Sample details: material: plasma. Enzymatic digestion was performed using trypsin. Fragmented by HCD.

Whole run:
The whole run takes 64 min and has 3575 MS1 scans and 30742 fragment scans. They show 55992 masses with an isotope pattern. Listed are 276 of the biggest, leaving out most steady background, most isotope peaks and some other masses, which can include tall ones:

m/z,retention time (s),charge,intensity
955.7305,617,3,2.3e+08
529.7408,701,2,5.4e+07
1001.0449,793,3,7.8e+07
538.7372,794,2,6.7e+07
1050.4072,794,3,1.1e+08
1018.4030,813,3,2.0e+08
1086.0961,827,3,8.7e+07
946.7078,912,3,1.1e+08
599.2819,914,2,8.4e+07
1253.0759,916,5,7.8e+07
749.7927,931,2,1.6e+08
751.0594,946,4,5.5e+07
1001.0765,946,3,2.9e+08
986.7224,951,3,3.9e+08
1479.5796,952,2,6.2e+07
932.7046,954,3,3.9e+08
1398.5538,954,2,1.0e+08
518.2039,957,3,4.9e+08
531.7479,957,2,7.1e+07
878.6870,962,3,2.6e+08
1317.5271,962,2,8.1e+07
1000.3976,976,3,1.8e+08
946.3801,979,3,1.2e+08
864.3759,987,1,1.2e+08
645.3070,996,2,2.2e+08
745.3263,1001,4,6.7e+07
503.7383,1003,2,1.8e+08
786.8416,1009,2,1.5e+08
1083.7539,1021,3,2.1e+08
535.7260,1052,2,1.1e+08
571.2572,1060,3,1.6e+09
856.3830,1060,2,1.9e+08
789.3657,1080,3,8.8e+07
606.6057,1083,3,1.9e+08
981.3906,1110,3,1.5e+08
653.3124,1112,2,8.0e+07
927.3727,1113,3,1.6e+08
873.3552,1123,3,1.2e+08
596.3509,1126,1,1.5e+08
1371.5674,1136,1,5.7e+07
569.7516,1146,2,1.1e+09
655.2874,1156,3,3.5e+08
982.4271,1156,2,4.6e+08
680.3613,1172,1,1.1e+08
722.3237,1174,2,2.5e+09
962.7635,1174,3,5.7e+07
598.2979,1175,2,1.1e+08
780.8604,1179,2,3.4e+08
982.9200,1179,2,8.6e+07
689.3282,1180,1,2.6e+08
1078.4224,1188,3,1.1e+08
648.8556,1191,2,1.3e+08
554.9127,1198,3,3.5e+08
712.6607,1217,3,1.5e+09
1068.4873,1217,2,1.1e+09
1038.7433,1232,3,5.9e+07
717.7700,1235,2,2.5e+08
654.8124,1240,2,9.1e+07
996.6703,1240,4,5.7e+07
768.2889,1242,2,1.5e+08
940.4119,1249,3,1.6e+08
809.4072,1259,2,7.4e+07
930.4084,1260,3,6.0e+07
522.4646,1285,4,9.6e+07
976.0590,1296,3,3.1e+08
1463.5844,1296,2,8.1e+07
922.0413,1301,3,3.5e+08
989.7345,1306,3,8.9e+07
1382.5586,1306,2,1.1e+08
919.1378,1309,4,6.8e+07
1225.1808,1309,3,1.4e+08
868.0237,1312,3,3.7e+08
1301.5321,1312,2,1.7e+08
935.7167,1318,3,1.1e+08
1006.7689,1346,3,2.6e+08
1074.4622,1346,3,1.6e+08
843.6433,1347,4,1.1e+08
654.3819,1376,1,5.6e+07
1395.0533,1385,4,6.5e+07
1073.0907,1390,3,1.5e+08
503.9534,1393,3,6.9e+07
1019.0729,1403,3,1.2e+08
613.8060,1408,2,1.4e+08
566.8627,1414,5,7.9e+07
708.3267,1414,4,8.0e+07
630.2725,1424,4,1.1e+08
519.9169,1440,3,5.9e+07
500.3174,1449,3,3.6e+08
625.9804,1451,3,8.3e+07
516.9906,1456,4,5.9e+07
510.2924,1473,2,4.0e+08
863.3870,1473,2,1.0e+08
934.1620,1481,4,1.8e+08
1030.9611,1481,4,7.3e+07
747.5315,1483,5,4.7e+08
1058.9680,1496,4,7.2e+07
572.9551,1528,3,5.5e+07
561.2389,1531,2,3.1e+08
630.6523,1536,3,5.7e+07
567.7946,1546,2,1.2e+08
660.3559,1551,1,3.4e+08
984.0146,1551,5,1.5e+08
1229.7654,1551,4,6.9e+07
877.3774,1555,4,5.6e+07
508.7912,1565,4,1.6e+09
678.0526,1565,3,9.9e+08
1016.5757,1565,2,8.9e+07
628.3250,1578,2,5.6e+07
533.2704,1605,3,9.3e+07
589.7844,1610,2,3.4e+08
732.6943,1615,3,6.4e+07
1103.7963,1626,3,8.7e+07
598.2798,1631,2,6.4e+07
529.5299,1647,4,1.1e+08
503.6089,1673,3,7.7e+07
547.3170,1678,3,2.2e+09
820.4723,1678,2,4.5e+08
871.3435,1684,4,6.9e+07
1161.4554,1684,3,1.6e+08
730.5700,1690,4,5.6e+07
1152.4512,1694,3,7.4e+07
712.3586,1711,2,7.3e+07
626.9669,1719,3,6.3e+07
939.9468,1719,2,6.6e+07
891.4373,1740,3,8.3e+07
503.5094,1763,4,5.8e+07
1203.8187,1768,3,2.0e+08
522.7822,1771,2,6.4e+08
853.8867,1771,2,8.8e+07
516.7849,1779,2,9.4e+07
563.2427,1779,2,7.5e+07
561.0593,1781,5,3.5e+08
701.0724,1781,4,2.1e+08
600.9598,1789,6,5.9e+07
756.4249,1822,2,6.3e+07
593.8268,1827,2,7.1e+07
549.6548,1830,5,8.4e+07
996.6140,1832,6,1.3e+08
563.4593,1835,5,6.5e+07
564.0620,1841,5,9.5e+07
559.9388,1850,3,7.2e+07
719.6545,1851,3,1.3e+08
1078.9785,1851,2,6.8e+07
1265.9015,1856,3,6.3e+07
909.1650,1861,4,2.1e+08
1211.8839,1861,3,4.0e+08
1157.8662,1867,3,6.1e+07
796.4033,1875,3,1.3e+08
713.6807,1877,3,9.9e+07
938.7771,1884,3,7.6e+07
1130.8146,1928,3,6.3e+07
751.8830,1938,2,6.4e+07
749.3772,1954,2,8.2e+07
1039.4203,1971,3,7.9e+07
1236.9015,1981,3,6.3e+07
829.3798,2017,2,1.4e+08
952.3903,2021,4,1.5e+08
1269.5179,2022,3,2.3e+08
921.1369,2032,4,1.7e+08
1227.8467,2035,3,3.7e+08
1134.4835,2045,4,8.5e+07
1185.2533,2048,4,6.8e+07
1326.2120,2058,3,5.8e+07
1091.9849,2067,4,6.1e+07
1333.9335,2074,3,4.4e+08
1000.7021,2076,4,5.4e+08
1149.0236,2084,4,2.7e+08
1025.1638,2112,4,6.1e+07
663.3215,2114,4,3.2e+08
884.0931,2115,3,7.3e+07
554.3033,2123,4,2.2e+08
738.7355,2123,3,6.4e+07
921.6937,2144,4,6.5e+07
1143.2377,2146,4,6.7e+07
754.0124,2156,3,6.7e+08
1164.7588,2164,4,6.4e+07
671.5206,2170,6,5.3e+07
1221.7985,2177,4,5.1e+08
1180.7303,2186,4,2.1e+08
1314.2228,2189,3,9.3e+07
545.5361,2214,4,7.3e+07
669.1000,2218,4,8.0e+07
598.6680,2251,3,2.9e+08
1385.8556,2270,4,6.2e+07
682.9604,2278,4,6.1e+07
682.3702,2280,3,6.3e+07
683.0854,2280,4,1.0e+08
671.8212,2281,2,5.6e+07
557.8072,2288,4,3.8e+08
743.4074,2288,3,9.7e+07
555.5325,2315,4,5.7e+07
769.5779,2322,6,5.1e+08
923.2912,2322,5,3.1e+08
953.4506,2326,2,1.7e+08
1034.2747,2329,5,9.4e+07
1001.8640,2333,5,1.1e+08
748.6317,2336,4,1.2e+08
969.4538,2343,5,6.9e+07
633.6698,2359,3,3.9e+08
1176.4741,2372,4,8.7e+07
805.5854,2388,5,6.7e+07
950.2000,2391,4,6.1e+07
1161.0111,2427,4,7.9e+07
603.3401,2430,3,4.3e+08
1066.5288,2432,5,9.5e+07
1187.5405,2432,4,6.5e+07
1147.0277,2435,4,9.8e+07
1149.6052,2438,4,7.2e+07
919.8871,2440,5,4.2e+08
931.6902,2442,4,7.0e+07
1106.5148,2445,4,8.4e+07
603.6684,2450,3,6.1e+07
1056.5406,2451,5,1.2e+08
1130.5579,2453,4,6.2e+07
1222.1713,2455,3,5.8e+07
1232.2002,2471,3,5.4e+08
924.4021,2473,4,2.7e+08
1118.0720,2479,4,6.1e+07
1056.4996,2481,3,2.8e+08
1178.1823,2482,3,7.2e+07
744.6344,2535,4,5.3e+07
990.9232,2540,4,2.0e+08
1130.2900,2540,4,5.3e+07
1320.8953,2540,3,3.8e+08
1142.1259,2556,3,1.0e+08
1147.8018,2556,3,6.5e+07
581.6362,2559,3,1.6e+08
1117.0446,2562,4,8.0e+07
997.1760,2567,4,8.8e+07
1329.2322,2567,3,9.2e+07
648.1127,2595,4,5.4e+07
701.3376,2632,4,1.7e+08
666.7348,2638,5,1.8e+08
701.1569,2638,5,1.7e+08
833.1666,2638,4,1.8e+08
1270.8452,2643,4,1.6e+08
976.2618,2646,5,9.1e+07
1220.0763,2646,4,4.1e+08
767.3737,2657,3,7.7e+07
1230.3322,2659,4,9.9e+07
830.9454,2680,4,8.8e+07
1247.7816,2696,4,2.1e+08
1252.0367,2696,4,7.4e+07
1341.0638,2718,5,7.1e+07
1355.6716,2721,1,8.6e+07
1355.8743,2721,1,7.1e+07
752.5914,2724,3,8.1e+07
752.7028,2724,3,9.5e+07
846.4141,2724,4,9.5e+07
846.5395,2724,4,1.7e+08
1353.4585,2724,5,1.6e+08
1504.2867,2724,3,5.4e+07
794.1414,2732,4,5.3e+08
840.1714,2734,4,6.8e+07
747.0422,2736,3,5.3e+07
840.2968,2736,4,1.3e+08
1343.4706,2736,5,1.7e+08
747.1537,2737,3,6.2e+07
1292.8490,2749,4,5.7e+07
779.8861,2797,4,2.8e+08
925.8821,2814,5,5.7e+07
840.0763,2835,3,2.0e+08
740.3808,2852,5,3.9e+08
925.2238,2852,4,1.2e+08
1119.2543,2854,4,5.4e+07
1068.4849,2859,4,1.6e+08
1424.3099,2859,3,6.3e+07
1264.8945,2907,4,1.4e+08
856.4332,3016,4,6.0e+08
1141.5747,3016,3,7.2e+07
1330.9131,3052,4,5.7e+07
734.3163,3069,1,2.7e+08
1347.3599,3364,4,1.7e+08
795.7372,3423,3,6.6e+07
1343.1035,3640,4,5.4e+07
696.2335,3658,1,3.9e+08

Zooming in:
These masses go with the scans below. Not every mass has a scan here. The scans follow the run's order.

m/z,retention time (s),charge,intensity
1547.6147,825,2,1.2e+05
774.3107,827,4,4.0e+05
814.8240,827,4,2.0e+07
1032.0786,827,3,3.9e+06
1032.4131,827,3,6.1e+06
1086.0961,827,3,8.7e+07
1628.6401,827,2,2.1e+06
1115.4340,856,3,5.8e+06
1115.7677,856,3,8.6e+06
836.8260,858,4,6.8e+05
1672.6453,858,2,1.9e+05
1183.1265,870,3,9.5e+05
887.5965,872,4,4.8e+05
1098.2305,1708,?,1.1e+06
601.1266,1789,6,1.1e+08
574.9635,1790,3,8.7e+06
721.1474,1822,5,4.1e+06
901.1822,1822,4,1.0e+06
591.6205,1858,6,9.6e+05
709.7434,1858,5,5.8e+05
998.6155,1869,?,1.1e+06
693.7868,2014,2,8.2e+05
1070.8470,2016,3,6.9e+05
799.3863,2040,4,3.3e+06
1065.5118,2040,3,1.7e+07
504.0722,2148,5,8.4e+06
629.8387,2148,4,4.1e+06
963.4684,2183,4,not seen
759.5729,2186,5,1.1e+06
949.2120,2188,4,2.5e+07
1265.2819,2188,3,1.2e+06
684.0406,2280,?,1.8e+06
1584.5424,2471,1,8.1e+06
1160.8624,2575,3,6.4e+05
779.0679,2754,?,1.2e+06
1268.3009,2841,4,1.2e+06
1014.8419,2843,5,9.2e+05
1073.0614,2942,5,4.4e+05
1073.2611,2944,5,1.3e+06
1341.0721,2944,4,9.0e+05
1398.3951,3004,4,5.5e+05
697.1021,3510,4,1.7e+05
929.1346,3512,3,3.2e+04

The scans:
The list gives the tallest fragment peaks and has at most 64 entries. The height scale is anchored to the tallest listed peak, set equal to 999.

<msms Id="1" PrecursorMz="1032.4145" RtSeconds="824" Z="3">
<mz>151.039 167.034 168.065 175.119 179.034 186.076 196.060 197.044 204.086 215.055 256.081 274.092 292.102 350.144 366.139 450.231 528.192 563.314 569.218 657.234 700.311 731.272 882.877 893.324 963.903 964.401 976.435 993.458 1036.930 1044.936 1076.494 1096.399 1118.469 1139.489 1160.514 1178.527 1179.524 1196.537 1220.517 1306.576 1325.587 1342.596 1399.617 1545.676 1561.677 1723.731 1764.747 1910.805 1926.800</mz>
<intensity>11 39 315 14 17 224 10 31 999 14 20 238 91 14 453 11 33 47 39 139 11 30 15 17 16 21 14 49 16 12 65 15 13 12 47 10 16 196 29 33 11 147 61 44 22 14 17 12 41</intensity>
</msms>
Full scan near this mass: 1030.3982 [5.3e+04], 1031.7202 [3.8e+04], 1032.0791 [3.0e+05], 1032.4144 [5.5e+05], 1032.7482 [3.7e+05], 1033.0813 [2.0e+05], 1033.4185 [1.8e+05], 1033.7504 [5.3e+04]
Candidate: N[+2100.7615]NSDISSTR via the M+1 peak
Assignment confidence: 0.90
Other candidates: -
What each peak is: 168.065 (ox HexNAc-2H2O); 175.119 (y1); 186.076 (ox HexNAc-H2O); 204.086 (ox HexNAc); 274.092 (ox NeuAc-H2O); 292.102 (ox NeuAc); 366.139 (ox HexHexNAc); 450.231 (y4); 528.192 (ox Hex2HexNAc); 563.314 (y5); 657.234 (ox HexHexNAcNeuAc); 700.311 (Y2++); 993.458 (Y0); 1196.537 (Y1); 1342.596 (Y1+Fuc); 1399.617 (Y2); 1545.676 (Y2+Fuc); 1561.677 (Y3); 1723.731 (Y4)

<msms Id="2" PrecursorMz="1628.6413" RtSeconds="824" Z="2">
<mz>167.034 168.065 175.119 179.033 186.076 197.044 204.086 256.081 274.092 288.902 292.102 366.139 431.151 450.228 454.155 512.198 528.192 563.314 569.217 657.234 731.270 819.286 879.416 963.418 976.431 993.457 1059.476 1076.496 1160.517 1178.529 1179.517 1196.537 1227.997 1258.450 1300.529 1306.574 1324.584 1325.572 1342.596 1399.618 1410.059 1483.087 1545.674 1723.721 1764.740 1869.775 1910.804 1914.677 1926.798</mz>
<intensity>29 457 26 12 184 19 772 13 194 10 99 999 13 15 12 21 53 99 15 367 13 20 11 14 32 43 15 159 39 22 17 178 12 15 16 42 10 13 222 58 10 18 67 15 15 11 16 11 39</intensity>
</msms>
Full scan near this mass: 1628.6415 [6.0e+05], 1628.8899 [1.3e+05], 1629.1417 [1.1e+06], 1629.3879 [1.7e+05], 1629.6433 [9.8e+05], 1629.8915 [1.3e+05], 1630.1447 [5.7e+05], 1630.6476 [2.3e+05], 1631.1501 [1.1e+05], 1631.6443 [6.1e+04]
Candidate: N[+2262.8143]NSDISSTR
Assignment confidence: 0.90
Other candidates: -
What each peak is: 168.065 (ox HexNAc-2H2O); 175.119 (y1); 186.076 (ox HexNAc-H2O); 204.086 (ox HexNAc); 274.092 (ox NeuAc-H2O); 292.102 (ox NeuAc); 366.139 (ox HexHexNAc); 431.151 (b4); 450.228 (y4); 512.198 (ox HexHexNAcFuc); 528.192 (ox Hex2HexNAc); 563.314 (y5); 657.234 (ox HexHexNAcNeuAc); 879.416 (y8); 993.457 (Y0); 1196.537 (Y1); 1342.596 (Y1+Fuc); 1399.618 (Y2); 1545.674 (Y2+Fuc); 1723.721 (Y4)

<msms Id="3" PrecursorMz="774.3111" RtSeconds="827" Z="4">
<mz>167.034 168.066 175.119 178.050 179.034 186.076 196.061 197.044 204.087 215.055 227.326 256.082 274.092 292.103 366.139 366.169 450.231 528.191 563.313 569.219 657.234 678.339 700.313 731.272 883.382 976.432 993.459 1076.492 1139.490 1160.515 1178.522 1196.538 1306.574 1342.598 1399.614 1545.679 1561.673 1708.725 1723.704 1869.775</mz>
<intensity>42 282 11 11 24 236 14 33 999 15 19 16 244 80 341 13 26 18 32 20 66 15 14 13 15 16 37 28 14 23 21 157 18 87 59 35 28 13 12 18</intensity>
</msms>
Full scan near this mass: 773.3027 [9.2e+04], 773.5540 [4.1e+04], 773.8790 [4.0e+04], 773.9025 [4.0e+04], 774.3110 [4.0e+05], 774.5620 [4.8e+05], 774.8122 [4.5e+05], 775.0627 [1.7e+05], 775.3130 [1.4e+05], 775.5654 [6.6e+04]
Candidate: N[+2100.7615]NSDISSTR
Assignment confidence: 0.90
Other candidates: -
What each peak is: 168.066 (ox HexNAc-2H2O); 175.119 (y1); 186.076 (ox HexNAc-H2O); 204.087 (ox HexNAc); 274.092 (ox NeuAc-H2O); 292.103 (ox NeuAc); 366.139 (ox HexHexNAc); 450.231 (y4); 528.191 (ox Hex2HexNAc); 563.313 (y5); 657.234 (ox HexHexNAcNeuAc); 678.339 (y6); 700.313 (Y2++); 993.459 (Y0); 1196.538 (Y1); 1342.598 (Y1+Fuc); 1399.614 (Y2); 1545.679 (Y2+Fuc); 1561.673 (Y3); 1723.704 (Y4)

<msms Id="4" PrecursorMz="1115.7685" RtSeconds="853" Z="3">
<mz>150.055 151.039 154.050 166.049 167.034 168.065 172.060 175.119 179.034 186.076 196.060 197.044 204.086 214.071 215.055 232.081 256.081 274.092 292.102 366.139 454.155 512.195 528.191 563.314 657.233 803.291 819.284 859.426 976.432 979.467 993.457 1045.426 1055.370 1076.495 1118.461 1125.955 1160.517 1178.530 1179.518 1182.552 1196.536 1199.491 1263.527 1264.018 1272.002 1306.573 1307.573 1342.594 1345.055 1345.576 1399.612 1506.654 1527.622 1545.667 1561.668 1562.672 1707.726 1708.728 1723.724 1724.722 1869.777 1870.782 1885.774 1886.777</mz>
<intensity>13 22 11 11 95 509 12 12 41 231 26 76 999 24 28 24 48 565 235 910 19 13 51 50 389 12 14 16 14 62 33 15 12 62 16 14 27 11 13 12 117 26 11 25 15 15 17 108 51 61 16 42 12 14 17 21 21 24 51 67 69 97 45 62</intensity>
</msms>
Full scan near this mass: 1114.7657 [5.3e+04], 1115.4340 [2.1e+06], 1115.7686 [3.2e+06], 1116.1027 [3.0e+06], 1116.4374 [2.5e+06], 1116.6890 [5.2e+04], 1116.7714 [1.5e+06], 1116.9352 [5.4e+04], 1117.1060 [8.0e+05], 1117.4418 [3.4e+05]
Candidate: N[+2350.8304]NSDISSTR via the M+1 peak
Assignment confidence: 0.90
Other candidates: -
What each peak is: 168.065 (ox HexNAc-2H2O); 175.119 (y1); 186.076 (ox HexNAc-H2O); 204.086 (ox HexNAc); 274.092 (ox NeuAc-H2O); 292.102 (ox NeuAc); 366.139 (ox HexHexNAc); 512.195 (ox HexHexNAcFuc); 528.191 (ox Hex2HexNAc); 563.314 (y5); 657.233 (ox HexHexNAcNeuAc); 993.457 (Y0); 1196.536 (Y1); 1342.594 (Y1+Fuc); 1399.612 (Y2); 1545.667 (Y2+Fuc); 1561.668 (Y3); 1562.672 (Y3 13C); 1723.724 (Y4); 1724.722 (Y4 13C); 1885.774 (Y5); 1886.777 (Y5 13C)

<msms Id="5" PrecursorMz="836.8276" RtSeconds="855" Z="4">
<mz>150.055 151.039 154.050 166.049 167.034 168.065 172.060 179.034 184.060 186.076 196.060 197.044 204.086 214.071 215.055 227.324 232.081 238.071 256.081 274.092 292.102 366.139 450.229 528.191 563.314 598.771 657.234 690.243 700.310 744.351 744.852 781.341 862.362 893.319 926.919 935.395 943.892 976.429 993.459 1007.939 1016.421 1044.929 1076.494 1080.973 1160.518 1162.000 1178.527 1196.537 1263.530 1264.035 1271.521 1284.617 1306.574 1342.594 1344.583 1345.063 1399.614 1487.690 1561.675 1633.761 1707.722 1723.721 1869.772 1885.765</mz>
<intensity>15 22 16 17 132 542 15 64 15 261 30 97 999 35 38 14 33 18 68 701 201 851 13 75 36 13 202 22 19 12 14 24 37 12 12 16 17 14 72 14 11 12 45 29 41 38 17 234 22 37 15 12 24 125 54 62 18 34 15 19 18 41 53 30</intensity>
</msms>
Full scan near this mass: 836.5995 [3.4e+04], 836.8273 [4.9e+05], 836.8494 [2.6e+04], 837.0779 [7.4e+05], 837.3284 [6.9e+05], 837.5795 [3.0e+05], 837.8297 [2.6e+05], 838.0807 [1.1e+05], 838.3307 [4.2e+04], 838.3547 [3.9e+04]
Candidate: N[+2350.8304]NSDISSTR
Assignment confidence: 0.90
Other candidates: -
What each peak is: 168.065 (ox HexNAc-2H2O); 186.076 (ox HexNAc-H2O); 204.086 (ox HexNAc); 274.092 (ox NeuAc-H2O); 292.102 (ox NeuAc); 366.139 (ox HexHexNAc); 450.229 (y4); 528.191 (ox Hex2HexNAc); 563.314 (y5); 598.771 (Y1++); 657.234 (ox HexHexNAcNeuAc); 700.310 (Y2++); 781.341 (Y3++); 862.362 (Y4++); 993.459 (Y0); 1196.537 (Y1); 1342.594 (Y1+Fuc); 1399.614 (Y2); 1561.675 (Y3); 1723.721 (Y4); 1885.765 (Y5)

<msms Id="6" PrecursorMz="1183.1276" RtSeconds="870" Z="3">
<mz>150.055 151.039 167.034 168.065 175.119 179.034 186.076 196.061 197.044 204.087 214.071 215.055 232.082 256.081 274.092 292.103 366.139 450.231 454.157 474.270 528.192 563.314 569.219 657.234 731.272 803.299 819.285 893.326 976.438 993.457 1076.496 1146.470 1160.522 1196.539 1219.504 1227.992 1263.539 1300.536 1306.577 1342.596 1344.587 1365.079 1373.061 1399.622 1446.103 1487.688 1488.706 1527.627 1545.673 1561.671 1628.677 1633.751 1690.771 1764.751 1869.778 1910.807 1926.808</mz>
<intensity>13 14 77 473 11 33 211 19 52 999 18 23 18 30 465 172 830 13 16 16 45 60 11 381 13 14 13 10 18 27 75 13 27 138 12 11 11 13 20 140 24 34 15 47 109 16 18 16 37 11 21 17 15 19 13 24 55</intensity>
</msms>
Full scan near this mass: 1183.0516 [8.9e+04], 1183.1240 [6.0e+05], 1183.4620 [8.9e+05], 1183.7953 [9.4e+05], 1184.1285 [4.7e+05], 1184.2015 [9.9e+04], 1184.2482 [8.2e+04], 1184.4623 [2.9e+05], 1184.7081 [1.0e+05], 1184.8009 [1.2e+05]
Candidate: N[+2553.9097]NSDISSTR
Assignment confidence: 0.90
Other candidates: -
What each peak is: 168.065 (ox HexNAc-2H2O); 175.119 (y1); 186.076 (ox HexNAc-H2O); 204.087 (ox HexNAc); 274.092 (ox NeuAc-H2O); 292.103 (ox NeuAc); 366.139 (ox HexHexNAc); 450.231 (y4); 528.192 (ox Hex2HexNAc); 563.314 (y5); 657.234 (ox HexHexNAcNeuAc); 993.457 (Y0); 1196.539 (Y1); 1342.596 (Y1+Fuc); 1399.622 (Y2); 1545.673 (Y2+Fuc); 1561.671 (Y3)

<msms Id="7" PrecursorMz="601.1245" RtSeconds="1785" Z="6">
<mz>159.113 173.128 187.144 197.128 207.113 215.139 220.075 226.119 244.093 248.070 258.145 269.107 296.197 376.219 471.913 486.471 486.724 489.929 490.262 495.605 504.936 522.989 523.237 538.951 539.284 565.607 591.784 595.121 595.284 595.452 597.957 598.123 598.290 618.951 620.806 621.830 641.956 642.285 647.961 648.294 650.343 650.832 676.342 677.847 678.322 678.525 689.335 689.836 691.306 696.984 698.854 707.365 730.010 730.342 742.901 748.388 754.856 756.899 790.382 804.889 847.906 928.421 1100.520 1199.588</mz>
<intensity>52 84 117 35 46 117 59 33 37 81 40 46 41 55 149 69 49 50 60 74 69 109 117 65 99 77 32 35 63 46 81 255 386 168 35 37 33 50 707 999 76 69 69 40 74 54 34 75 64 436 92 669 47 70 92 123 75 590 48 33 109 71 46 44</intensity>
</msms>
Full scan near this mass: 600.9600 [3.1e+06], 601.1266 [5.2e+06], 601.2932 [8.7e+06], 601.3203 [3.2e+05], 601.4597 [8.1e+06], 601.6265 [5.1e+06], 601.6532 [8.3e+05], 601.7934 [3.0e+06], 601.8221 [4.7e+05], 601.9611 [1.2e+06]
Candidate: LTVDKSRWQQGNVFSC[+57.0215]SVMHEALHNHYTQK via the M+1 peak
Assignment confidence: 0.85
Other candidates: -
What each peak is: 187.144 (a2); 197.128 (b2-H2O); 215.139 (b2); 220.075 (SC[+57.0215]-CO internal); 226.119 (y5+++); 248.070 (SC[+57.0215] internal); 258.145 (y2-NH3); 269.107 (MH internal); 296.197 (b3-H2O); 376.219 (y3); 471.913 (b12+++); 504.936 (b13+++); 539.284 (y4); 565.607 (y14+++); 597.957 (p-H2O^6); 598.123 (p-NH3^6); 598.290 (p-NH3^6 13C); 618.951 (y15+++); 620.806 (y10++); 621.830 (b10++); 647.961 (y16+++); 648.294 (y16+++ 13C); 650.343 (b11++); 676.342 (y5); 689.335 (y11++); 689.836 (y11++ 13C); 696.984 (y17+++); 698.854 (b12-NH3++); 707.365 (b12++); 730.010 (y18+++); 730.342 (y18+++ 13C); 748.388 (b13-NH3++); 754.856 (y12++); 756.899 (b13++); 790.382 (y6); 847.906 (y14++)

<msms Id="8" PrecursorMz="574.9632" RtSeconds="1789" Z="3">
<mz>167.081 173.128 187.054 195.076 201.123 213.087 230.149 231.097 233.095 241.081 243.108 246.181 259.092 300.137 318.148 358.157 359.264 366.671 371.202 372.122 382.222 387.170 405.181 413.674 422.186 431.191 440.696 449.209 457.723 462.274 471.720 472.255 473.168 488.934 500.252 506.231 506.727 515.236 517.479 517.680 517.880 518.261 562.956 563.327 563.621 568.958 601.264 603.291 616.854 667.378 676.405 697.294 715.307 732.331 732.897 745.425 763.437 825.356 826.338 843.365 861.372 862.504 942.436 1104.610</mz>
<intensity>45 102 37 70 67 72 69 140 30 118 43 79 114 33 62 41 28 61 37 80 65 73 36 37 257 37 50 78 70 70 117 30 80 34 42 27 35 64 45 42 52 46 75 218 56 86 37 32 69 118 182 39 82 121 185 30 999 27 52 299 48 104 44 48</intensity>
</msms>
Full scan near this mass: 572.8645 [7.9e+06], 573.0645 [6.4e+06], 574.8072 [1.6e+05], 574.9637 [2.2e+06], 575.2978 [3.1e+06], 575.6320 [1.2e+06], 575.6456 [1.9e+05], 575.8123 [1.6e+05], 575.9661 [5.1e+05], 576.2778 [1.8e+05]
Candidate: EEMTKNQVSLTCLVK
Assignment confidence: 0.99
Other candidates: -
What each peak is: 173.128 (SL-CO internal); 201.123 (SL internal); 230.149 (TK internal); 231.097 (a2); 233.095 (MT internal); 241.081 (b2-H2O); 243.108 (NQ internal); 246.181 (y2); 259.092 (b2); 300.137 (LTC-H2O internal); 318.148 (LTC internal); 358.157 (b6-H2O++); 359.264 (y3); 371.202 (KNQ internal); 372.122 (b3-H2O); 382.222 (y7++); 405.181 (SLTC internal); 422.186 (b7-H2O++); 431.191 (b7++); 462.274 (y4); 471.720 (b8-H2O++); 473.168 (b4-H2O); 488.934 (y13+++); 515.236 (b9-H2O++); 563.327 (y5); 568.958 (p-H2O+++); 601.264 (b5-H2O); 616.854 (y11++); 667.378 (y12++); 676.405 (y6); 715.307 (b6-H2O); 732.897 (y13++); 745.425 (y7-H2O); 763.437 (y7); 843.365 (b7-H2O); 861.372 (b7); 862.504 (y8); 942.436 (b8-H2O); 1104.610 (y10)

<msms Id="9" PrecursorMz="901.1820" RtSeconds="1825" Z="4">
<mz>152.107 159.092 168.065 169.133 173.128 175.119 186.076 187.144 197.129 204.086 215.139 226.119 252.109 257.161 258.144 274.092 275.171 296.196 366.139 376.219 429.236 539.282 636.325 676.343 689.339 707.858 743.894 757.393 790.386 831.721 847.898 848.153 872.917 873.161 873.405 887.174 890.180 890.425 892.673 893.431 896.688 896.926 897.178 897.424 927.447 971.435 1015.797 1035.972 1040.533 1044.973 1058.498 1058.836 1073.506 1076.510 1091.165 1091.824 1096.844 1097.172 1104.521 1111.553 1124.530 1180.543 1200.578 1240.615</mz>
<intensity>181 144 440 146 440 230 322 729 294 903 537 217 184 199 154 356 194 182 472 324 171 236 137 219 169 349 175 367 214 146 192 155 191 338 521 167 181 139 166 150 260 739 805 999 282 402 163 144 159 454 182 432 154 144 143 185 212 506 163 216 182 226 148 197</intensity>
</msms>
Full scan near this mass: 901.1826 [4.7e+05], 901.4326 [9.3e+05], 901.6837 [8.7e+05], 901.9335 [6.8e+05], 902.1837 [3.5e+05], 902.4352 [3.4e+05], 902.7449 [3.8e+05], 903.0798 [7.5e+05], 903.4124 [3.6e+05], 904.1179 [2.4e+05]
Candidate: LTVDKSRWQEGNVFSC[+57.0215]SVMHEALHNHYTQK
Assignment confidence: 0.99
Other candidates: -
What each peak is: 159.092 (Imm-W); 187.144 (a2); 197.129 (b2-H2O); 215.139 (b2); 226.119 (y5+++); 252.109 (HN internal); 257.161 (y2-H2O); 258.144 (y2-NH3); 275.171 (y2); 296.196 (b3-H2O); 376.219 (y3); 429.236 (b4); 539.282 (y4); 676.343 (y5); 689.339 (y11++); 707.858 (b12++); 757.393 (b13++); 790.386 (y6); 847.898 (y14++); 872.917 (y29++++); 873.161 (y29++++ 13C); 873.405 (y29++++ 13C2); 896.688 (p-H2O++++); 896.926 (p-NH3++++); 897.178 (p-NH3++++ 13C); 897.424 (p-NH3++++ 13C2); 927.447 (y7); 971.435 (y16++); 1015.797 (y25+++); 1035.972 (y17-H2O++); 1040.533 (y8); 1044.973 (y17++); 1058.498 (y26+++); 1058.836 (y26+++ 13C); 1096.844 (y27+++); 1097.172 (y27+++ 13C); 1104.521 (b19-NH3++); 1111.553 (y9); 1240.615 (y10)

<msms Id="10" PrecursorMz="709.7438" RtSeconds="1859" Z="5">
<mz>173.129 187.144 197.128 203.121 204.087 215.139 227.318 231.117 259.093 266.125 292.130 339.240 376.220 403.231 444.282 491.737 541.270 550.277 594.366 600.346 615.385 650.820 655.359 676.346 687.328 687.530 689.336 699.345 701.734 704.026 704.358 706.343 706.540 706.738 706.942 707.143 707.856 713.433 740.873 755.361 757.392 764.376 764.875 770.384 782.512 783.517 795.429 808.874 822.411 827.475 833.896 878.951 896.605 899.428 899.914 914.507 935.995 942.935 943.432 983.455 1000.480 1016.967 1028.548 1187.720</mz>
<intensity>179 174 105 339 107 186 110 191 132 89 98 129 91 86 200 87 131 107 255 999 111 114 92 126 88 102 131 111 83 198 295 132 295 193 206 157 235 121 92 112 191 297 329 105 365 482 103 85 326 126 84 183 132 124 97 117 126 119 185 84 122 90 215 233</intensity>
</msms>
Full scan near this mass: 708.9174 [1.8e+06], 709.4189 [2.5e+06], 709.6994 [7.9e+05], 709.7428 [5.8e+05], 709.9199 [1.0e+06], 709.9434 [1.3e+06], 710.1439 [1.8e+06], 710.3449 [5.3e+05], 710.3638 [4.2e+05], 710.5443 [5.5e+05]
Relative to scan 9, the neutral mass is about 57.02 Da lighter. Recurring here: that scan's b2, b12++, b13++, y3, y5 and y11++. Moved by the same mass, divided by the ion's charge: scan 9's y16++ to 942.935.
Candidate: LTVDKSRWQEGNVFSCSVMHEALHNHYTQK
Assignment confidence: 0.90
Other candidates: -
What each peak is: 187.144 (a2); 197.128 (b2-H2O); 215.139 (b2); 376.220 (y3); 676.346 (y5); 689.336 (y11++); 699.345 (b12-NH3++); 706.343 (p-NH3^5); 706.540 (p-NH3^5 13C); 706.738 (p-NH3^5 13C2); 706.942 (p-NH3^5 13C3); 707.856 (b12++); 757.392 (b13++); 822.411 (b14-NH3++); 899.428 (y15++); 942.935 (y16++); 943.432 (y16++ 13C)

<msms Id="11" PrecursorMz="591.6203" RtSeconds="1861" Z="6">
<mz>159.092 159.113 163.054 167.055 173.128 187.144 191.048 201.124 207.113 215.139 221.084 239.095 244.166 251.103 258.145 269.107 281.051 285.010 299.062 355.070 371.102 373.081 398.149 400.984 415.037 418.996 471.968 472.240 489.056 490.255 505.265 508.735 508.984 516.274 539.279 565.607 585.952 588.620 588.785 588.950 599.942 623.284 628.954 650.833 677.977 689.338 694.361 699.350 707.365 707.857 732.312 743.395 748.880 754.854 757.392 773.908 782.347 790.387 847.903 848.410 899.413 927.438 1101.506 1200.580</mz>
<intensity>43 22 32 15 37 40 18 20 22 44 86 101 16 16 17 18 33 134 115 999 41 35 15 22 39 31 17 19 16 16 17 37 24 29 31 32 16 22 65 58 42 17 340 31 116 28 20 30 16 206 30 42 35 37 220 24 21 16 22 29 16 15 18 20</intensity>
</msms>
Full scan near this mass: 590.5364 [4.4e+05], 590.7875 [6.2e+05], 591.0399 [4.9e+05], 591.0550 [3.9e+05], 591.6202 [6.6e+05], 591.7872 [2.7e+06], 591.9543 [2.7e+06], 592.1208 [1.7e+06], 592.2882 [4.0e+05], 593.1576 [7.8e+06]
Same neutral mass as scan 10, at another charge and at about the same time. The peaks in common include scan 10's b2, b12++, b13++, y11++ and y15++.
Candidate: LTVDKSRWQEGNVFSCSVMHEALHNHYTQK
Assignment confidence: 0.90
Other candidates: -
What each peak is: 159.092 (Imm-W); 187.144 (a2); 215.139 (b2); 258.145 (y2-NH3); 398.149 (MHE internal); 472.240 (b12+++); 505.265 (b13+++); 539.279 (y4); 565.607 (y14+++); 588.620 (p-H2O^6); 588.785 (p-NH3^6); 588.950 (p-NH3^6 13C); 599.942 (y15+++); 628.954 (y16+++); 650.833 (b11++); 677.977 (y17+++); 689.338 (y11++); 699.350 (b12-NH3++); 707.857 (b12++); 748.880 (b13-NH3++); 754.854 (y12++); 757.392 (b13++); 790.387 (y6); 847.903 (y14++); 848.410 (y14++ 13C); 899.413 (y15++); 927.438 (y7)

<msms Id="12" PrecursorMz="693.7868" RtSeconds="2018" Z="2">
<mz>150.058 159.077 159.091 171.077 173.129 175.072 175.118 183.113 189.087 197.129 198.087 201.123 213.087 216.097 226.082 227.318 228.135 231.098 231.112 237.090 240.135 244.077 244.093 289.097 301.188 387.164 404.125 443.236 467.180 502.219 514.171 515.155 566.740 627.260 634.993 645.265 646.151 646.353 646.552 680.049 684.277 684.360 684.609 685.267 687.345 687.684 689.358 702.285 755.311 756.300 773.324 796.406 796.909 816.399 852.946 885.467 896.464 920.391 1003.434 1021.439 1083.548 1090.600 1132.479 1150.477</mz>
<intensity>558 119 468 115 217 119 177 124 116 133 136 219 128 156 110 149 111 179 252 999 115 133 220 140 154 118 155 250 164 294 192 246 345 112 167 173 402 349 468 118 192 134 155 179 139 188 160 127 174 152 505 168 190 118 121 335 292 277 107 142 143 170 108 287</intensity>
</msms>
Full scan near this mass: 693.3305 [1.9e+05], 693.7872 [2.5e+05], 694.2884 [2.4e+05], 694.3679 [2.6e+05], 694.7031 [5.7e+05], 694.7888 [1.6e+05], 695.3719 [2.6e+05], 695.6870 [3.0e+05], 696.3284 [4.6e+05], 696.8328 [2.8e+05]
Candidate: QC[+57.0215]QDLGAFTESM
Assignment confidence: 0.99
Other candidates: -
What each peak is: 150.058 (y1); 237.090 (y2); 289.097 (b2); 404.125 (C[+57.0215]QD internal); 467.180 (y4); 514.171 (b4-H2O); 515.155 (b4-NH3); 627.260 (b5-H2O); 645.265 (b5); 684.277 (b6-H2O); 685.267 (p-NH3++); 702.285 (b6); 755.311 (b7-H2O); 756.300 (b7-NH3); 773.324 (b7); 920.391 (b8); 1003.434 (b9-H2O); 1021.439 (b9); 1132.479 (b10-H2O); 1150.477 (b10)

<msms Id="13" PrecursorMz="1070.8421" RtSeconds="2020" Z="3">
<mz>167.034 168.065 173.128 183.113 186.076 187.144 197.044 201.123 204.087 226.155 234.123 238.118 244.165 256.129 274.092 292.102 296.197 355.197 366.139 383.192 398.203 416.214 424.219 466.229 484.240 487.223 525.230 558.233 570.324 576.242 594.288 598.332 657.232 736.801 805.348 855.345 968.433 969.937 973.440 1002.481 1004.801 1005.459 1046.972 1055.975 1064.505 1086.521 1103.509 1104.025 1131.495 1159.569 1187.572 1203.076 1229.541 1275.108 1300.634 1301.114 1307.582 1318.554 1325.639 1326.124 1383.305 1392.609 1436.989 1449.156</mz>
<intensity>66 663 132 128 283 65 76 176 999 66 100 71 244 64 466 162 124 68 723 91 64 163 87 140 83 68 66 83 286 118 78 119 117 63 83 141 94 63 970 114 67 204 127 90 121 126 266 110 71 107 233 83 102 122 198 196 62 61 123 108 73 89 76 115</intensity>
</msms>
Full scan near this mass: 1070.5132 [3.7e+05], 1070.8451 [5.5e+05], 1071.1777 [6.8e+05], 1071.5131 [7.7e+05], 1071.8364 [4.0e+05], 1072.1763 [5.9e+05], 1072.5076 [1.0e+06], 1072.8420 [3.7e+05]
Candidate: VTISC[+57.0215]TGSSSNIGAGYDVHWYQQLP[+15.9949]GTAPK
Assignment confidence: 0.15
Other candidates: VTISC[+57.0215]TGSSSNIGAGYDVHW[+15.9949]YQQLPGTAPK (0.10); VTISC[+57.0215]TGSSSNIGAGYDVH[+15.9949]WYQQLPGTAPK (0.05)
Too few site-determining ions to place the modification firmly.
What each peak is (top candidate): 173.128 (a2); 183.113 (b2-H2O); 201.123 (b2); 226.155 (y2-H2O); 244.165 (y2); 296.197 (b3-H2O); 1002.481 (y18++); 1046.972 (b20++); 1159.569 (y21++); 1203.076 (y22++); 1275.108 (y24++); 1325.639 (y25++); 1449.156 (y27++)

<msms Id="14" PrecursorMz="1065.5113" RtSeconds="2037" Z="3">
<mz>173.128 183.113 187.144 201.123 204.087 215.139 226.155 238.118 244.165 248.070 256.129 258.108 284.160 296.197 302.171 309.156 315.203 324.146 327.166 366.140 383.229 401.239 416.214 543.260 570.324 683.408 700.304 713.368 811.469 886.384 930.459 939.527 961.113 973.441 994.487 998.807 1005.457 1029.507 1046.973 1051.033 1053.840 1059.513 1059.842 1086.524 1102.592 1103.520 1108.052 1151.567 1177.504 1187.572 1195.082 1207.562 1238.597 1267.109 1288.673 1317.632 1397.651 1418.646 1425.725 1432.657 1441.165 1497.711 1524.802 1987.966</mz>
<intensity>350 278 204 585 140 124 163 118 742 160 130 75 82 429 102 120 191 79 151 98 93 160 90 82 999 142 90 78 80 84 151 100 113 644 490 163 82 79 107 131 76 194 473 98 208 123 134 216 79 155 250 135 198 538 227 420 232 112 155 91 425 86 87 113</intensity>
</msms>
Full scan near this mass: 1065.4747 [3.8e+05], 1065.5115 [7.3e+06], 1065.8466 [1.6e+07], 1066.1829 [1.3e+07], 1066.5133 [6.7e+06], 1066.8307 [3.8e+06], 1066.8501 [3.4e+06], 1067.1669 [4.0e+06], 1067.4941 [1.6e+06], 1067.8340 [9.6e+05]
Candidate: VTISC[+57.0215]TGSSSNIGAGYDVHWYQQLPGTAPK
Assignment confidence: 0.99
Other candidates: -
What each peak is: 173.128 (a2); 183.113 (b2-H2O); 187.144 (TI-CO internal); 201.123 (b2); 215.139 (TI internal); 226.155 (y2-H2O); 238.118 (PGT-H2O internal); 244.165 (y2); 248.070 (SC[+57.0215] internal); 256.129 (PGT internal); 284.160 (TIS-H2O internal); 296.197 (b3-H2O); 302.171 (TIS internal); 315.203 (y3); 324.146 (HW internal); 327.166 (PGTA internal); 383.229 (b4-H2O); 401.239 (b4); 543.260 (b5-H2O); 570.324 (y6); 683.408 (y7); 713.368 (y12++); 811.469 (y8); 930.459 (y16++); 939.527 (y9); 961.113 (y27+++); 994.487 (y18++); 998.807 (y28+++); 1046.973 (b20++); 1051.033 (y19++); 1059.513 (p-H2O+++); 1059.842 (p-NH3+++); 1102.592 (y10); 1108.052 (y20++); 1151.567 (y21++); 1195.082 (y22++); 1207.562 (b12); 1238.597 (y23++); 1267.109 (y24++); 1288.673 (y11); 1317.632 (y25++); 1397.651 (y26++); 1425.725 (y12); 1432.657 (y27-NH3++); 1441.165 (y27++); 1497.711 (y28++); 1524.802 (y13); 1987.966 (y18)
Probable co-eluting peptide: NFPPSQDASGDLYTTSSQLTLPATQC[+57.0215]PDGK (3+), giving 416.214 (y4); 973.441 (y9); 1086.524 (y10); 1187.572 (y11)

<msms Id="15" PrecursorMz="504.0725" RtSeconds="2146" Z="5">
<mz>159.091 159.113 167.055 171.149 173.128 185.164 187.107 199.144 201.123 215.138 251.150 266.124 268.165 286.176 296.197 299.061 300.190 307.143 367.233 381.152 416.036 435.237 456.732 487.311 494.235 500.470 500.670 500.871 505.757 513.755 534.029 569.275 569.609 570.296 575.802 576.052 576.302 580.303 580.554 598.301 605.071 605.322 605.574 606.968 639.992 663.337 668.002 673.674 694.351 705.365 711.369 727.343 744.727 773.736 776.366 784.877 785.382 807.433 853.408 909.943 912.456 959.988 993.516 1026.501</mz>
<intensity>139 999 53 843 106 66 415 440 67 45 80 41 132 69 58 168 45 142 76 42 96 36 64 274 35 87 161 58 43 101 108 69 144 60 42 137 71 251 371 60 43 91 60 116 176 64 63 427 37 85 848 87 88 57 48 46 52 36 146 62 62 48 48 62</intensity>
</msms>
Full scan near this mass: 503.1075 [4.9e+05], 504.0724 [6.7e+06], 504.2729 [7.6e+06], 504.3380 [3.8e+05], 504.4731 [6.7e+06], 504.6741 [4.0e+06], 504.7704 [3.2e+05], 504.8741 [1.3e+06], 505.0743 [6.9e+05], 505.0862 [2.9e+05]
Candidate: VVSVLTVLHQDWLNGKEYKC[+57.0215]K
Assignment confidence: 0.99
Other candidates: -
What each peak is: 159.091 (Imm-W); 159.113 (VS-CO internal); 171.149 (a2); 173.128 (TV-CO internal); 187.107 (VS internal); 199.144 (b2); 201.123 (TV internal); 215.138 (LT internal); 251.150 (LH internal); 266.124 (HQ internal); 268.165 (b3-H2O); 286.176 (b3); 300.190 (SVL internal); 307.143 (y2); 367.233 (b4-H2O); 381.152 (HQD internal); 435.237 (y3); 456.732 (y7++); 494.235 (LHQD internal); 500.470 (p-H2O^5); 500.670 (p-NH3^5); 500.871 (p-NH3^5 13C); 513.755 (y8++); 569.275 (y13+++); 570.296 (y9++); 598.301 (y4); 606.968 (y14+++); 639.992 (y15+++); 663.337 (y10++); 673.674 (y16+++); 711.369 (y17+++); 727.343 (y5); 776.366 (y12-NH3++); 784.877 (y12++); 785.382 (y12++ 13C); 853.408 (y13++); 909.943 (y14++); 912.456 (y7); 1026.501 (y8)

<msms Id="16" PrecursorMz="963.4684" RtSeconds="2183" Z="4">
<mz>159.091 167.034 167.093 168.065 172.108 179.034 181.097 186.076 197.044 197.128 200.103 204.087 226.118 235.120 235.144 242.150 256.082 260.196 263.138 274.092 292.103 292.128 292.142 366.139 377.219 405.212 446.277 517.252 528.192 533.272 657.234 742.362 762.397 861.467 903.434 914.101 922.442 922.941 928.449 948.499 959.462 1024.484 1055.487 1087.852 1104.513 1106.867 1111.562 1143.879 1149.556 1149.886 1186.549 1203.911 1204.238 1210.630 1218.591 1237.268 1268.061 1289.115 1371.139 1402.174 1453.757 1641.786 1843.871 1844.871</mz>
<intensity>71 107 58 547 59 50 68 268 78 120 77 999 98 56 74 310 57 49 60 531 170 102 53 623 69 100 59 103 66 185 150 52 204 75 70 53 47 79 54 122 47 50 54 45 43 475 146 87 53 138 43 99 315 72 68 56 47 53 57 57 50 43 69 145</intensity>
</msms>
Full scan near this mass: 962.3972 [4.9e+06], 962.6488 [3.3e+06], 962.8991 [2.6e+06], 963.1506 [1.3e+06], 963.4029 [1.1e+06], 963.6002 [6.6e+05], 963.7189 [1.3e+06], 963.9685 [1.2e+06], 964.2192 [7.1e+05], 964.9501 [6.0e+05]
Candidate: AAVYQPQPH[+57.0215]PQPPPYGHC[+57.0215]VTDSGVVYSVGMQWLK
Assignment confidence: 0.30
Other candidates: AAVYQPQPHPQPPPYGH[+57.0215]C[+57.0215]VTDSGVVYSVGMQWLK (0.05)
Too few site-determining ions to place the modification firmly.
What each peak is (top candidate): 159.091 (Imm-W); 242.150 (b3); 260.196 (y2); 377.219 (a4); 405.212 (b4); 446.277 (y3); 517.252 (PQPH[+57.0215] internal); 533.272 (b5); 742.362 (PQPH[+57.0215]PQ internal); 762.397 (y6); 861.467 (y7); 914.101 (b25+++); 948.499 (y8); 1024.484 (y18-H2O++); 1106.867 (y29+++); 1111.562 (y9); 1149.556 (y30+++); 1149.886 (y30+++ 13C); 1203.911 (y31+++); 1204.238 (y31+++ 13C); 1210.630 (y10); 1289.115 (y23++); 1453.757 (y13); 1843.871 (b33-H2O++)

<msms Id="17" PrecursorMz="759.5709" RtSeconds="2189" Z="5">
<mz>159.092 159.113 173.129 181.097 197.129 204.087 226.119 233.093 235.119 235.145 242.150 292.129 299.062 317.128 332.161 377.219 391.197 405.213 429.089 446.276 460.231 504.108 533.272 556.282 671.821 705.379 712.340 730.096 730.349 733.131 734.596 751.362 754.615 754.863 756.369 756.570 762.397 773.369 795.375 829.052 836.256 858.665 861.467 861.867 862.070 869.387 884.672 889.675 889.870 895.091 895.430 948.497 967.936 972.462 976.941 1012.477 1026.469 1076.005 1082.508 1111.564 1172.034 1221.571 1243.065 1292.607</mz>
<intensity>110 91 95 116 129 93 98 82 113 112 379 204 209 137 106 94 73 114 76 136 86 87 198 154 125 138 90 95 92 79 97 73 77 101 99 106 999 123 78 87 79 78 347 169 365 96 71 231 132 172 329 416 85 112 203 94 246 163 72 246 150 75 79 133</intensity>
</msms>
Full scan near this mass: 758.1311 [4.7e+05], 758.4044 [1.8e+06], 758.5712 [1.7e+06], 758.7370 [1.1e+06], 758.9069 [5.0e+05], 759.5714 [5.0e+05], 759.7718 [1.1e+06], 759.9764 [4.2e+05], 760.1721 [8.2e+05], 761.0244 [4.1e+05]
Candidate: AAVYQPQPHPQPPPYGHC[+57.0215]VTDSGVVYSVGMQWLK
Assignment confidence: 0.90
Other candidates: -
What each peak is: 159.092 (Imm-W); 226.119 (QP internal); 235.119 (PH internal); 242.150 (b3); 292.129 (YQ internal); 317.128 (GMQ internal); 377.219 (a4); 391.197 (VYQ internal); 405.213 (b4); 446.276 (y3); 460.231 (PQPH internal); 533.272 (b5); 556.282 (y9++); 705.379 (y5); 762.397 (y6); 829.052 (b23+++); 861.467 (y7); 862.070 (b24+++); 895.091 (b25+++); 895.430 (b25+++ 13C); 948.497 (y8); 1111.564 (y9); 1243.065 (b23++); 1292.607 (b24++)

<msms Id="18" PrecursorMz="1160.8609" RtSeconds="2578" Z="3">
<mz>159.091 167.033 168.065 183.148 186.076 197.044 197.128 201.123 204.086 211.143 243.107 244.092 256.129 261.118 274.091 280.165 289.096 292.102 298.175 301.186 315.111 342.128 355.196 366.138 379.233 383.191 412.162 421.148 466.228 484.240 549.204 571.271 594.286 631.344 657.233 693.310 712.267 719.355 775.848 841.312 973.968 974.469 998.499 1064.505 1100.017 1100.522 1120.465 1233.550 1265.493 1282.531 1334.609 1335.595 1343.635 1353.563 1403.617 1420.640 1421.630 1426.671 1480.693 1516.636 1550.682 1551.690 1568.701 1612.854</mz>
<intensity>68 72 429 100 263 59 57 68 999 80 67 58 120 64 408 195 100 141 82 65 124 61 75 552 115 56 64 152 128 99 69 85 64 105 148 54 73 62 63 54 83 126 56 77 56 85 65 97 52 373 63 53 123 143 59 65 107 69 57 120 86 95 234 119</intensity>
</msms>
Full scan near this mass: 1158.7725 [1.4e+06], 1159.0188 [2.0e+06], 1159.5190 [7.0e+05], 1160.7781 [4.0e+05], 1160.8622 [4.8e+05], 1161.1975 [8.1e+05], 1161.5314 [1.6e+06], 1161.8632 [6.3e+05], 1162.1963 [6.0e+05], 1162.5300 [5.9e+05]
Candidate: C[+57.0215]GPPPPIDNGDITSFPLSVYAPASSVEYQC[+57.0215]QN
Assignment confidence: 0.99
Other candidates: -
What each peak is: 243.107 (y2-H2O); 244.092 (y2-NH3); 256.129 (PAS internal); 261.118 (y2); 280.165 (PLS-H2O internal); 298.175 (PLS internal); 315.111 (b3); 412.162 (b4); 421.148 (y3); 549.204 (y4); 571.271 (PASSVE internal); 594.286 (PPIDNG internal); 631.344 (PLSVYA internal); 712.267 (y5); 719.355 (b7); 841.312 (y6); 1120.465 (b11); 1233.550 (b12); 1265.493 (y11-NH3); 1282.531 (y11); 1334.609 (b13); 1353.563 (y12); 1403.617 (b14-H2O); 1421.630 (b14); 1516.636 (y13); 1550.682 (b15-H2O); 1551.690 (b15-NH3); 1568.701 (b15)

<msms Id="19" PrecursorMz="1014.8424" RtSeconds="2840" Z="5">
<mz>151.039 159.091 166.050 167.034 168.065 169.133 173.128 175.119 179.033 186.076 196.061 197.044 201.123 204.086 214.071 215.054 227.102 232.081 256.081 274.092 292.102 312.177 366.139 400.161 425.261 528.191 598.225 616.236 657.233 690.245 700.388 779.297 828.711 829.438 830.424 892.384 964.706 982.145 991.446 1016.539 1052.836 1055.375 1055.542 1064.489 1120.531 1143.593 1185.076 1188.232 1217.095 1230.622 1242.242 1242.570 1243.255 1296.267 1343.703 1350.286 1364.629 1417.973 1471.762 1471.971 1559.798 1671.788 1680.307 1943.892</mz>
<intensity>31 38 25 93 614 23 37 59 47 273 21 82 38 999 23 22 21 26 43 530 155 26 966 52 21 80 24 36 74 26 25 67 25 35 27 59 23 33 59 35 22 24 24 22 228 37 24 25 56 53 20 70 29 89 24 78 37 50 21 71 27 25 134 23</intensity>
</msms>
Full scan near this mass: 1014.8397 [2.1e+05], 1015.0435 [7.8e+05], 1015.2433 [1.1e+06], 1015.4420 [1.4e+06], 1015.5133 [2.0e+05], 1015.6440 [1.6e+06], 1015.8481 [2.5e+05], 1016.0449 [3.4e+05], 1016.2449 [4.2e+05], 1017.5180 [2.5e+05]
Candidate: DFHSEYIVSASN[+1913.6770]FTSQLSSQVEQFLHR
Assignment confidence: 0.90
Other candidates: -
What each peak is: 168.065 (ox HexNAc-2H2O); 173.128 (LS-CO internal); 175.119 (y1); 186.076 (ox HexNAc-H2O); 201.123 (LS internal); 204.086 (ox HexNAc); 274.092 (ox NeuAc-H2O); 292.102 (ox NeuAc); 312.177 (y2); 366.139 (ox HexHexNAc); 400.161 (b3); 425.261 (y3); 528.191 (ox Hex2HexNAc); 598.225 (b5-H2O); 616.236 (b5); 657.233 (ox HexHexNAcNeuAc); 700.388 (y5); 779.297 (b6); 829.438 (y6); 830.424 (y14++); 892.384 (b7); 991.446 (b8); 1052.836 (Y0+++); 1120.531 (Y1+++); 1143.593 (y9); 1188.232 (Y2+++); 1230.622 (y10); 1242.242 (Y3+++); 1242.570 (Y3+++ 13C); 1296.267 (Y4+++); 1343.703 (y11); 1350.286 (Y5+++); 1471.762 (y12); 1943.892 (Y4++)

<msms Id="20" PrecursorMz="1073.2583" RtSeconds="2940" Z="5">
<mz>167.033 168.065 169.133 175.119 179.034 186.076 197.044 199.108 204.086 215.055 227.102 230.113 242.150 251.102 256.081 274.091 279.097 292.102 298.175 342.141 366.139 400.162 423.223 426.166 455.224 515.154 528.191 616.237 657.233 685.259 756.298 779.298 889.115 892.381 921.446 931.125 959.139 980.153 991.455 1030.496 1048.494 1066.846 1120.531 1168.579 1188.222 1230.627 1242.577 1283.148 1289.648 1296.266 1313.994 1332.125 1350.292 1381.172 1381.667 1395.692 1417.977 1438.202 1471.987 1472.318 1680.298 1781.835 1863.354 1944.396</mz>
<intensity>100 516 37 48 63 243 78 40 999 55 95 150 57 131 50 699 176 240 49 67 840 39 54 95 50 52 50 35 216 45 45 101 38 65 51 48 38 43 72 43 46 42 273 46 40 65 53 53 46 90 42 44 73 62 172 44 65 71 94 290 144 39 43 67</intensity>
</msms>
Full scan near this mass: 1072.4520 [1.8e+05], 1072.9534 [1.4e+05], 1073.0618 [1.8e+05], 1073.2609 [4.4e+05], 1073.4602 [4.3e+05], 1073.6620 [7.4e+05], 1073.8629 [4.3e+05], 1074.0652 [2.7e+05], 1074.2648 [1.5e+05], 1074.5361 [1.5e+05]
Candidate: DFHSEYIVSASN[+2204.7724]FTSQLSSQVEQFLHR via the M+1 peak
Assignment confidence: 0.90
Other candidates: -
What each peak is: 168.065 (ox HexNAc-2H2O); 175.119 (y1); 186.076 (ox HexNAc-H2O); 204.086 (ox HexNAc); 242.150 (QL internal); 274.091 (ox NeuAc-H2O); 292.102 (ox NeuAc); 366.139 (ox HexHexNAc); 400.162 (b3); 528.191 (ox Hex2HexNAc); 616.237 (b5); 657.233 (ox HexHexNAcNeuAc); 779.298 (b6); 892.381 (b7); 991.455 (b8); 1120.531 (Y1+++); 1188.222 (Y2+++); 1230.627 (y10); 1296.266 (Y4+++); 1350.292 (Y5+++); 1680.298 (Y1++); 1781.835 (Y2++)

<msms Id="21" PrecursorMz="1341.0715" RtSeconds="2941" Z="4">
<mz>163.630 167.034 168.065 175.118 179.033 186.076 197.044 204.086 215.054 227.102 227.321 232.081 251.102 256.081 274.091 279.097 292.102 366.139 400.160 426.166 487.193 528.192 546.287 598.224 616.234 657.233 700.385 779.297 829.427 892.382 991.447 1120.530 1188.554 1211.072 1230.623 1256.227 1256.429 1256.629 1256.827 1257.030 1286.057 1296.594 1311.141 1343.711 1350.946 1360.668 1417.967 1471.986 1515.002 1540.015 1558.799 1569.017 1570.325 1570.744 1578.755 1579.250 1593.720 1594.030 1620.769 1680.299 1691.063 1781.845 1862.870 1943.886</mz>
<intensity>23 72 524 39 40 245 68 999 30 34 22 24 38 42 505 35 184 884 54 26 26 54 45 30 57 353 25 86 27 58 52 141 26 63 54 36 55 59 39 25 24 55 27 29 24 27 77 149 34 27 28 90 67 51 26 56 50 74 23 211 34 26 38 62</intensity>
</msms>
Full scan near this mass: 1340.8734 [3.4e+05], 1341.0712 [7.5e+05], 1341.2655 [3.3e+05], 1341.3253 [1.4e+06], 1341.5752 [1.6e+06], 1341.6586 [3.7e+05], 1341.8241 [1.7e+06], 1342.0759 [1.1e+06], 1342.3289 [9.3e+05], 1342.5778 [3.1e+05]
Candidate: DFHSEYIVSASN[+2204.7724]FTSQLSSQVEQFLHR
Assignment confidence: 0.90
Other candidates: -
What each peak is: 168.065 (ox HexNAc-2H2O); 175.118 (y1); 186.076 (ox HexNAc-H2O); 204.086 (ox HexNAc); 274.091 (ox NeuAc-H2O); 292.102 (ox NeuAc); 366.139 (ox HexHexNAc); 400.160 (b3); 487.193 (b4); 528.192 (ox Hex2HexNAc); 598.224 (b5-H2O); 616.234 (b5); 657.233 (ox HexHexNAcNeuAc); 700.385 (y5); 779.297 (b6); 829.427 (y6); 892.382 (b7); 991.447 (b8); 1120.530 (Y1+++); 1230.623 (y10); 1343.711 (y11); 1558.799 (y13); 1578.755 (Y0++); 1579.250 (Y0++ 13C); 1680.299 (Y1++); 1781.845 (Y2++); 1862.870 (Y3++); 1943.886 (Y4++)

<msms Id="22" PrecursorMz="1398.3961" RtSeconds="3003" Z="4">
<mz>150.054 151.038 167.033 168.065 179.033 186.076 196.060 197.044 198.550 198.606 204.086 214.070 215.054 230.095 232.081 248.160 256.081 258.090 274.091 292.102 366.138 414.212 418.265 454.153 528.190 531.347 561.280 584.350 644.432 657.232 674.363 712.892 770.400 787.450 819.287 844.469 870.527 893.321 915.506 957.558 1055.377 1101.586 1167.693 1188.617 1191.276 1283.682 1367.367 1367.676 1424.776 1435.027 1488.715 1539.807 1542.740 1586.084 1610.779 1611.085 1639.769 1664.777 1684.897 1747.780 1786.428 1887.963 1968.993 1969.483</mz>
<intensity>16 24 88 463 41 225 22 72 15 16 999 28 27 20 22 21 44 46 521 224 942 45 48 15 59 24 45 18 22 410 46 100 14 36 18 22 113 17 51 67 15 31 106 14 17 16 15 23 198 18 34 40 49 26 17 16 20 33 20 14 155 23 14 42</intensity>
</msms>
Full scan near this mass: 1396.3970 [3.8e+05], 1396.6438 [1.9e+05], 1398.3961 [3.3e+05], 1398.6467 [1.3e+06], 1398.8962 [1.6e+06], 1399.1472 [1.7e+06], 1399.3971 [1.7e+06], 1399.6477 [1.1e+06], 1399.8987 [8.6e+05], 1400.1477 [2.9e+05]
Candidate: LYHFLLGAWSLNATELDPC[+57.0215]PLSPELLGLTK plus an N-glycan near 2222 Da; its composition is open
Assignment confidence: 0.90
Other candidates: -
What each peak is: 168.065 (ox HexNAc-2H2O); 186.076 (ox HexNAc-H2O); 198.606 (b3-H2O++); 204.086 (ox HexNAc); 230.095 (PC[+57.0215]-CO internal); 248.160 (y2); 258.090 (PC[+57.0215] internal); 274.091 (ox NeuAc-H2O); 292.102 (ox NeuAc); 366.138 (ox HexHexNAc); 414.212 (b3); 418.265 (y4); 528.190 (ox Hex2HexNAc); 531.347 (y5); 561.280 (b4); 584.350 (y11++); 644.432 (y6); 657.232 (ox HexHexNAcNeuAc); 674.363 (b5); 712.892 (y13++); 770.400 (y14++); 787.450 (b6); 844.469 (b7); 870.527 (y8); 915.506 (b8); 957.558 (y9); 1101.586 (b9); 1167.693 (y11); 1188.617 (b10); 1191.276 (Y1+++); 1283.682 (b11-H2O); 1424.776 (y13); 1539.807 (y14); 1786.428 (Y1++); 1887.963 (Y2++); 1968.993 (Y3++); 1969.483 (Y3++ 13C)

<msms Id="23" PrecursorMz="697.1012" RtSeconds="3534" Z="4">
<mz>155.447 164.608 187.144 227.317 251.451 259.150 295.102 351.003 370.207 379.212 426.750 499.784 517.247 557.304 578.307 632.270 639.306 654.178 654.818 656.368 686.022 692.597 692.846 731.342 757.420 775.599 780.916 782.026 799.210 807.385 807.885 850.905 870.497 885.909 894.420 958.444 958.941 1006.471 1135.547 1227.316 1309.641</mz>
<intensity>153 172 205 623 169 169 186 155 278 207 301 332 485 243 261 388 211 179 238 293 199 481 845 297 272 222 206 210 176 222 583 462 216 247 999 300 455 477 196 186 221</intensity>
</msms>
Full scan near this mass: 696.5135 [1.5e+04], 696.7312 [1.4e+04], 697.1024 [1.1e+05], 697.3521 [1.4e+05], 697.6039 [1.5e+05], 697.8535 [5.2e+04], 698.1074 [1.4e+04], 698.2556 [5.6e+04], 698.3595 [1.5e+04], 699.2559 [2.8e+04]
Candidate: TGKAAQVTIQSSGTFSSKFQVDNNNR
Assignment confidence: 0.90
Other candidates: -
What each peak is: 370.207 (b8-H2O++); 379.212 (b8++); 426.750 (b9-H2O++); 499.784 (b10++); 517.247 (y4); 557.304 (b6); 578.307 (b12-NH3++); 632.270 (y5); 639.306 (y17+++); 654.818 (y11++); 656.368 (b7); 692.597 (p-H2O++++); 692.846 (p-NH3++++); 731.342 (y6); 757.420 (b8); 807.385 (y14++); 850.905 (y15++); 870.497 (b9); 885.909 (y16-NH3++); 894.420 (y16++); 958.444 (y17++); 958.941 (y17++ 13C); 1006.471 (y8)

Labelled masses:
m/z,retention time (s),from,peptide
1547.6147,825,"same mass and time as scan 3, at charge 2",N[+2100.7615]NSDISSTR
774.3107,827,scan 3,N[+2100.7615]NSDISSTR
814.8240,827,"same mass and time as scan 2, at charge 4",N[+2262.8143]NSDISSTR
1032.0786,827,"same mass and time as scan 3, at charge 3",N[+2100.7615]NSDISSTR
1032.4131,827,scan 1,N[+2100.7615]NSDISSTR via the M+1 peak
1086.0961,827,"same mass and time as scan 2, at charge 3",N[+2262.8143]NSDISSTR
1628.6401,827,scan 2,N[+2262.8143]NSDISSTR
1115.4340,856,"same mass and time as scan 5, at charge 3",N[+2350.8304]NSDISSTR
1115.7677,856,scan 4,N[+2350.8304]NSDISSTR via the M+1 peak
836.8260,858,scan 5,N[+2350.8304]NSDISSTR
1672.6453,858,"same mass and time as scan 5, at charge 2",N[+2350.8304]NSDISSTR
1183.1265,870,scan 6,N[+2553.9097]NSDISSTR
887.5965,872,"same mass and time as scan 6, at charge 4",N[+2553.9097]NSDISSTR
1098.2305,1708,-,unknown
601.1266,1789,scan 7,LTVDKSRWQQGNVFSC[+57.0215]SVMHEALHNHYTQK via the M+1 peak
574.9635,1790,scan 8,EEMTKNQVSLTCLVK
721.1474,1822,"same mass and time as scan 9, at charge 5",LTVDKSRWQEGNVFSC[+57.0215]SVMHEALHNHYTQK
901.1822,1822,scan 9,LTVDKSRWQEGNVFSC[+57.0215]SVMHEALHNHYTQK
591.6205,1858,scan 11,LTVDKSRWQEGNVFSCSVMHEALHNHYTQK
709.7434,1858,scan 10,LTVDKSRWQEGNVFSCSVMHEALHNHYTQK
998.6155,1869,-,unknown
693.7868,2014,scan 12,QC[+57.0215]QDLGAFTESM
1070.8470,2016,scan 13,VTISC[+57.0215]TGSSSNIGAGYDVHWYQQLP[+15.9949]GTAPK (only a guess)
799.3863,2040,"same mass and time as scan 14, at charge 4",VTISC[+57.0215]TGSSSNIGAGYDVHWYQQLPGTAPK
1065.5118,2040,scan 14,VTISC[+57.0215]TGSSSNIGAGYDVHWYQQLPGTAPK
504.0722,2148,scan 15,VVSVLTVLHQDWLNGKEYKC[+57.0215]K
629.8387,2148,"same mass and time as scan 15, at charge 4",VVSVLTVLHQDWLNGKEYKC[+57.0215]K
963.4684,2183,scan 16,AAVYQPQPH[+57.0215]PQPPPYGHC[+57.0215]VTDSGVVYSVGMQWLK (only a guess)
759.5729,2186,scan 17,AAVYQPQPHPQPPPYGHC[+57.0215]VTDSGVVYSVGMQWLK
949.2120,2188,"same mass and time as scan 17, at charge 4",AAVYQPQPHPQPPPYGHC[+57.0215]VTDSGVVYSVGMQWLK
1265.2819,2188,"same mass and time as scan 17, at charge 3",AAVYQPQPHPQPPPYGHC[+57.0215]VTDSGVVYSVGMQWLK
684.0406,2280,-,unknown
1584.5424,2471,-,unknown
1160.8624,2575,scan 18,C[+57.0215]GPPPPIDNGDITSFPLSVYAPASSVEYQC[+57.0215]QN
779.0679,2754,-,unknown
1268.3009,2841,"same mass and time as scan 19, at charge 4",DFHSEYIVSASN[+1913.6770]FTSQLSSQVEQFLHR
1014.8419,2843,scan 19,DFHSEYIVSASN[+1913.6770]FTSQLSSQVEQFLHR
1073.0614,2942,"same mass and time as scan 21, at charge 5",DFHSEYIVSASN[+2204.7724]FTSQLSSQVEQFLHR
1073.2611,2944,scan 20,DFHSEYIVSASN[+2204.7724]FTSQLSSQVEQFLHR via the M+1 peak
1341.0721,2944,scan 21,DFHSEYIVSASN[+2204.7724]FTSQLSSQVEQFLHR
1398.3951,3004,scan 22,"LYHFLLGAWSLNATELDPC[+57.0215]PLSPELLGLTK, glycosylated (about 2222 Da of glycan, composition uncertain)"
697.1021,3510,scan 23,TGKAAQVTIQSSGTFSSKFQVDNNNR
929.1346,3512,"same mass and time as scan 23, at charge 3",TGKAAQVTIQSSGTFSSKFQVDNNNR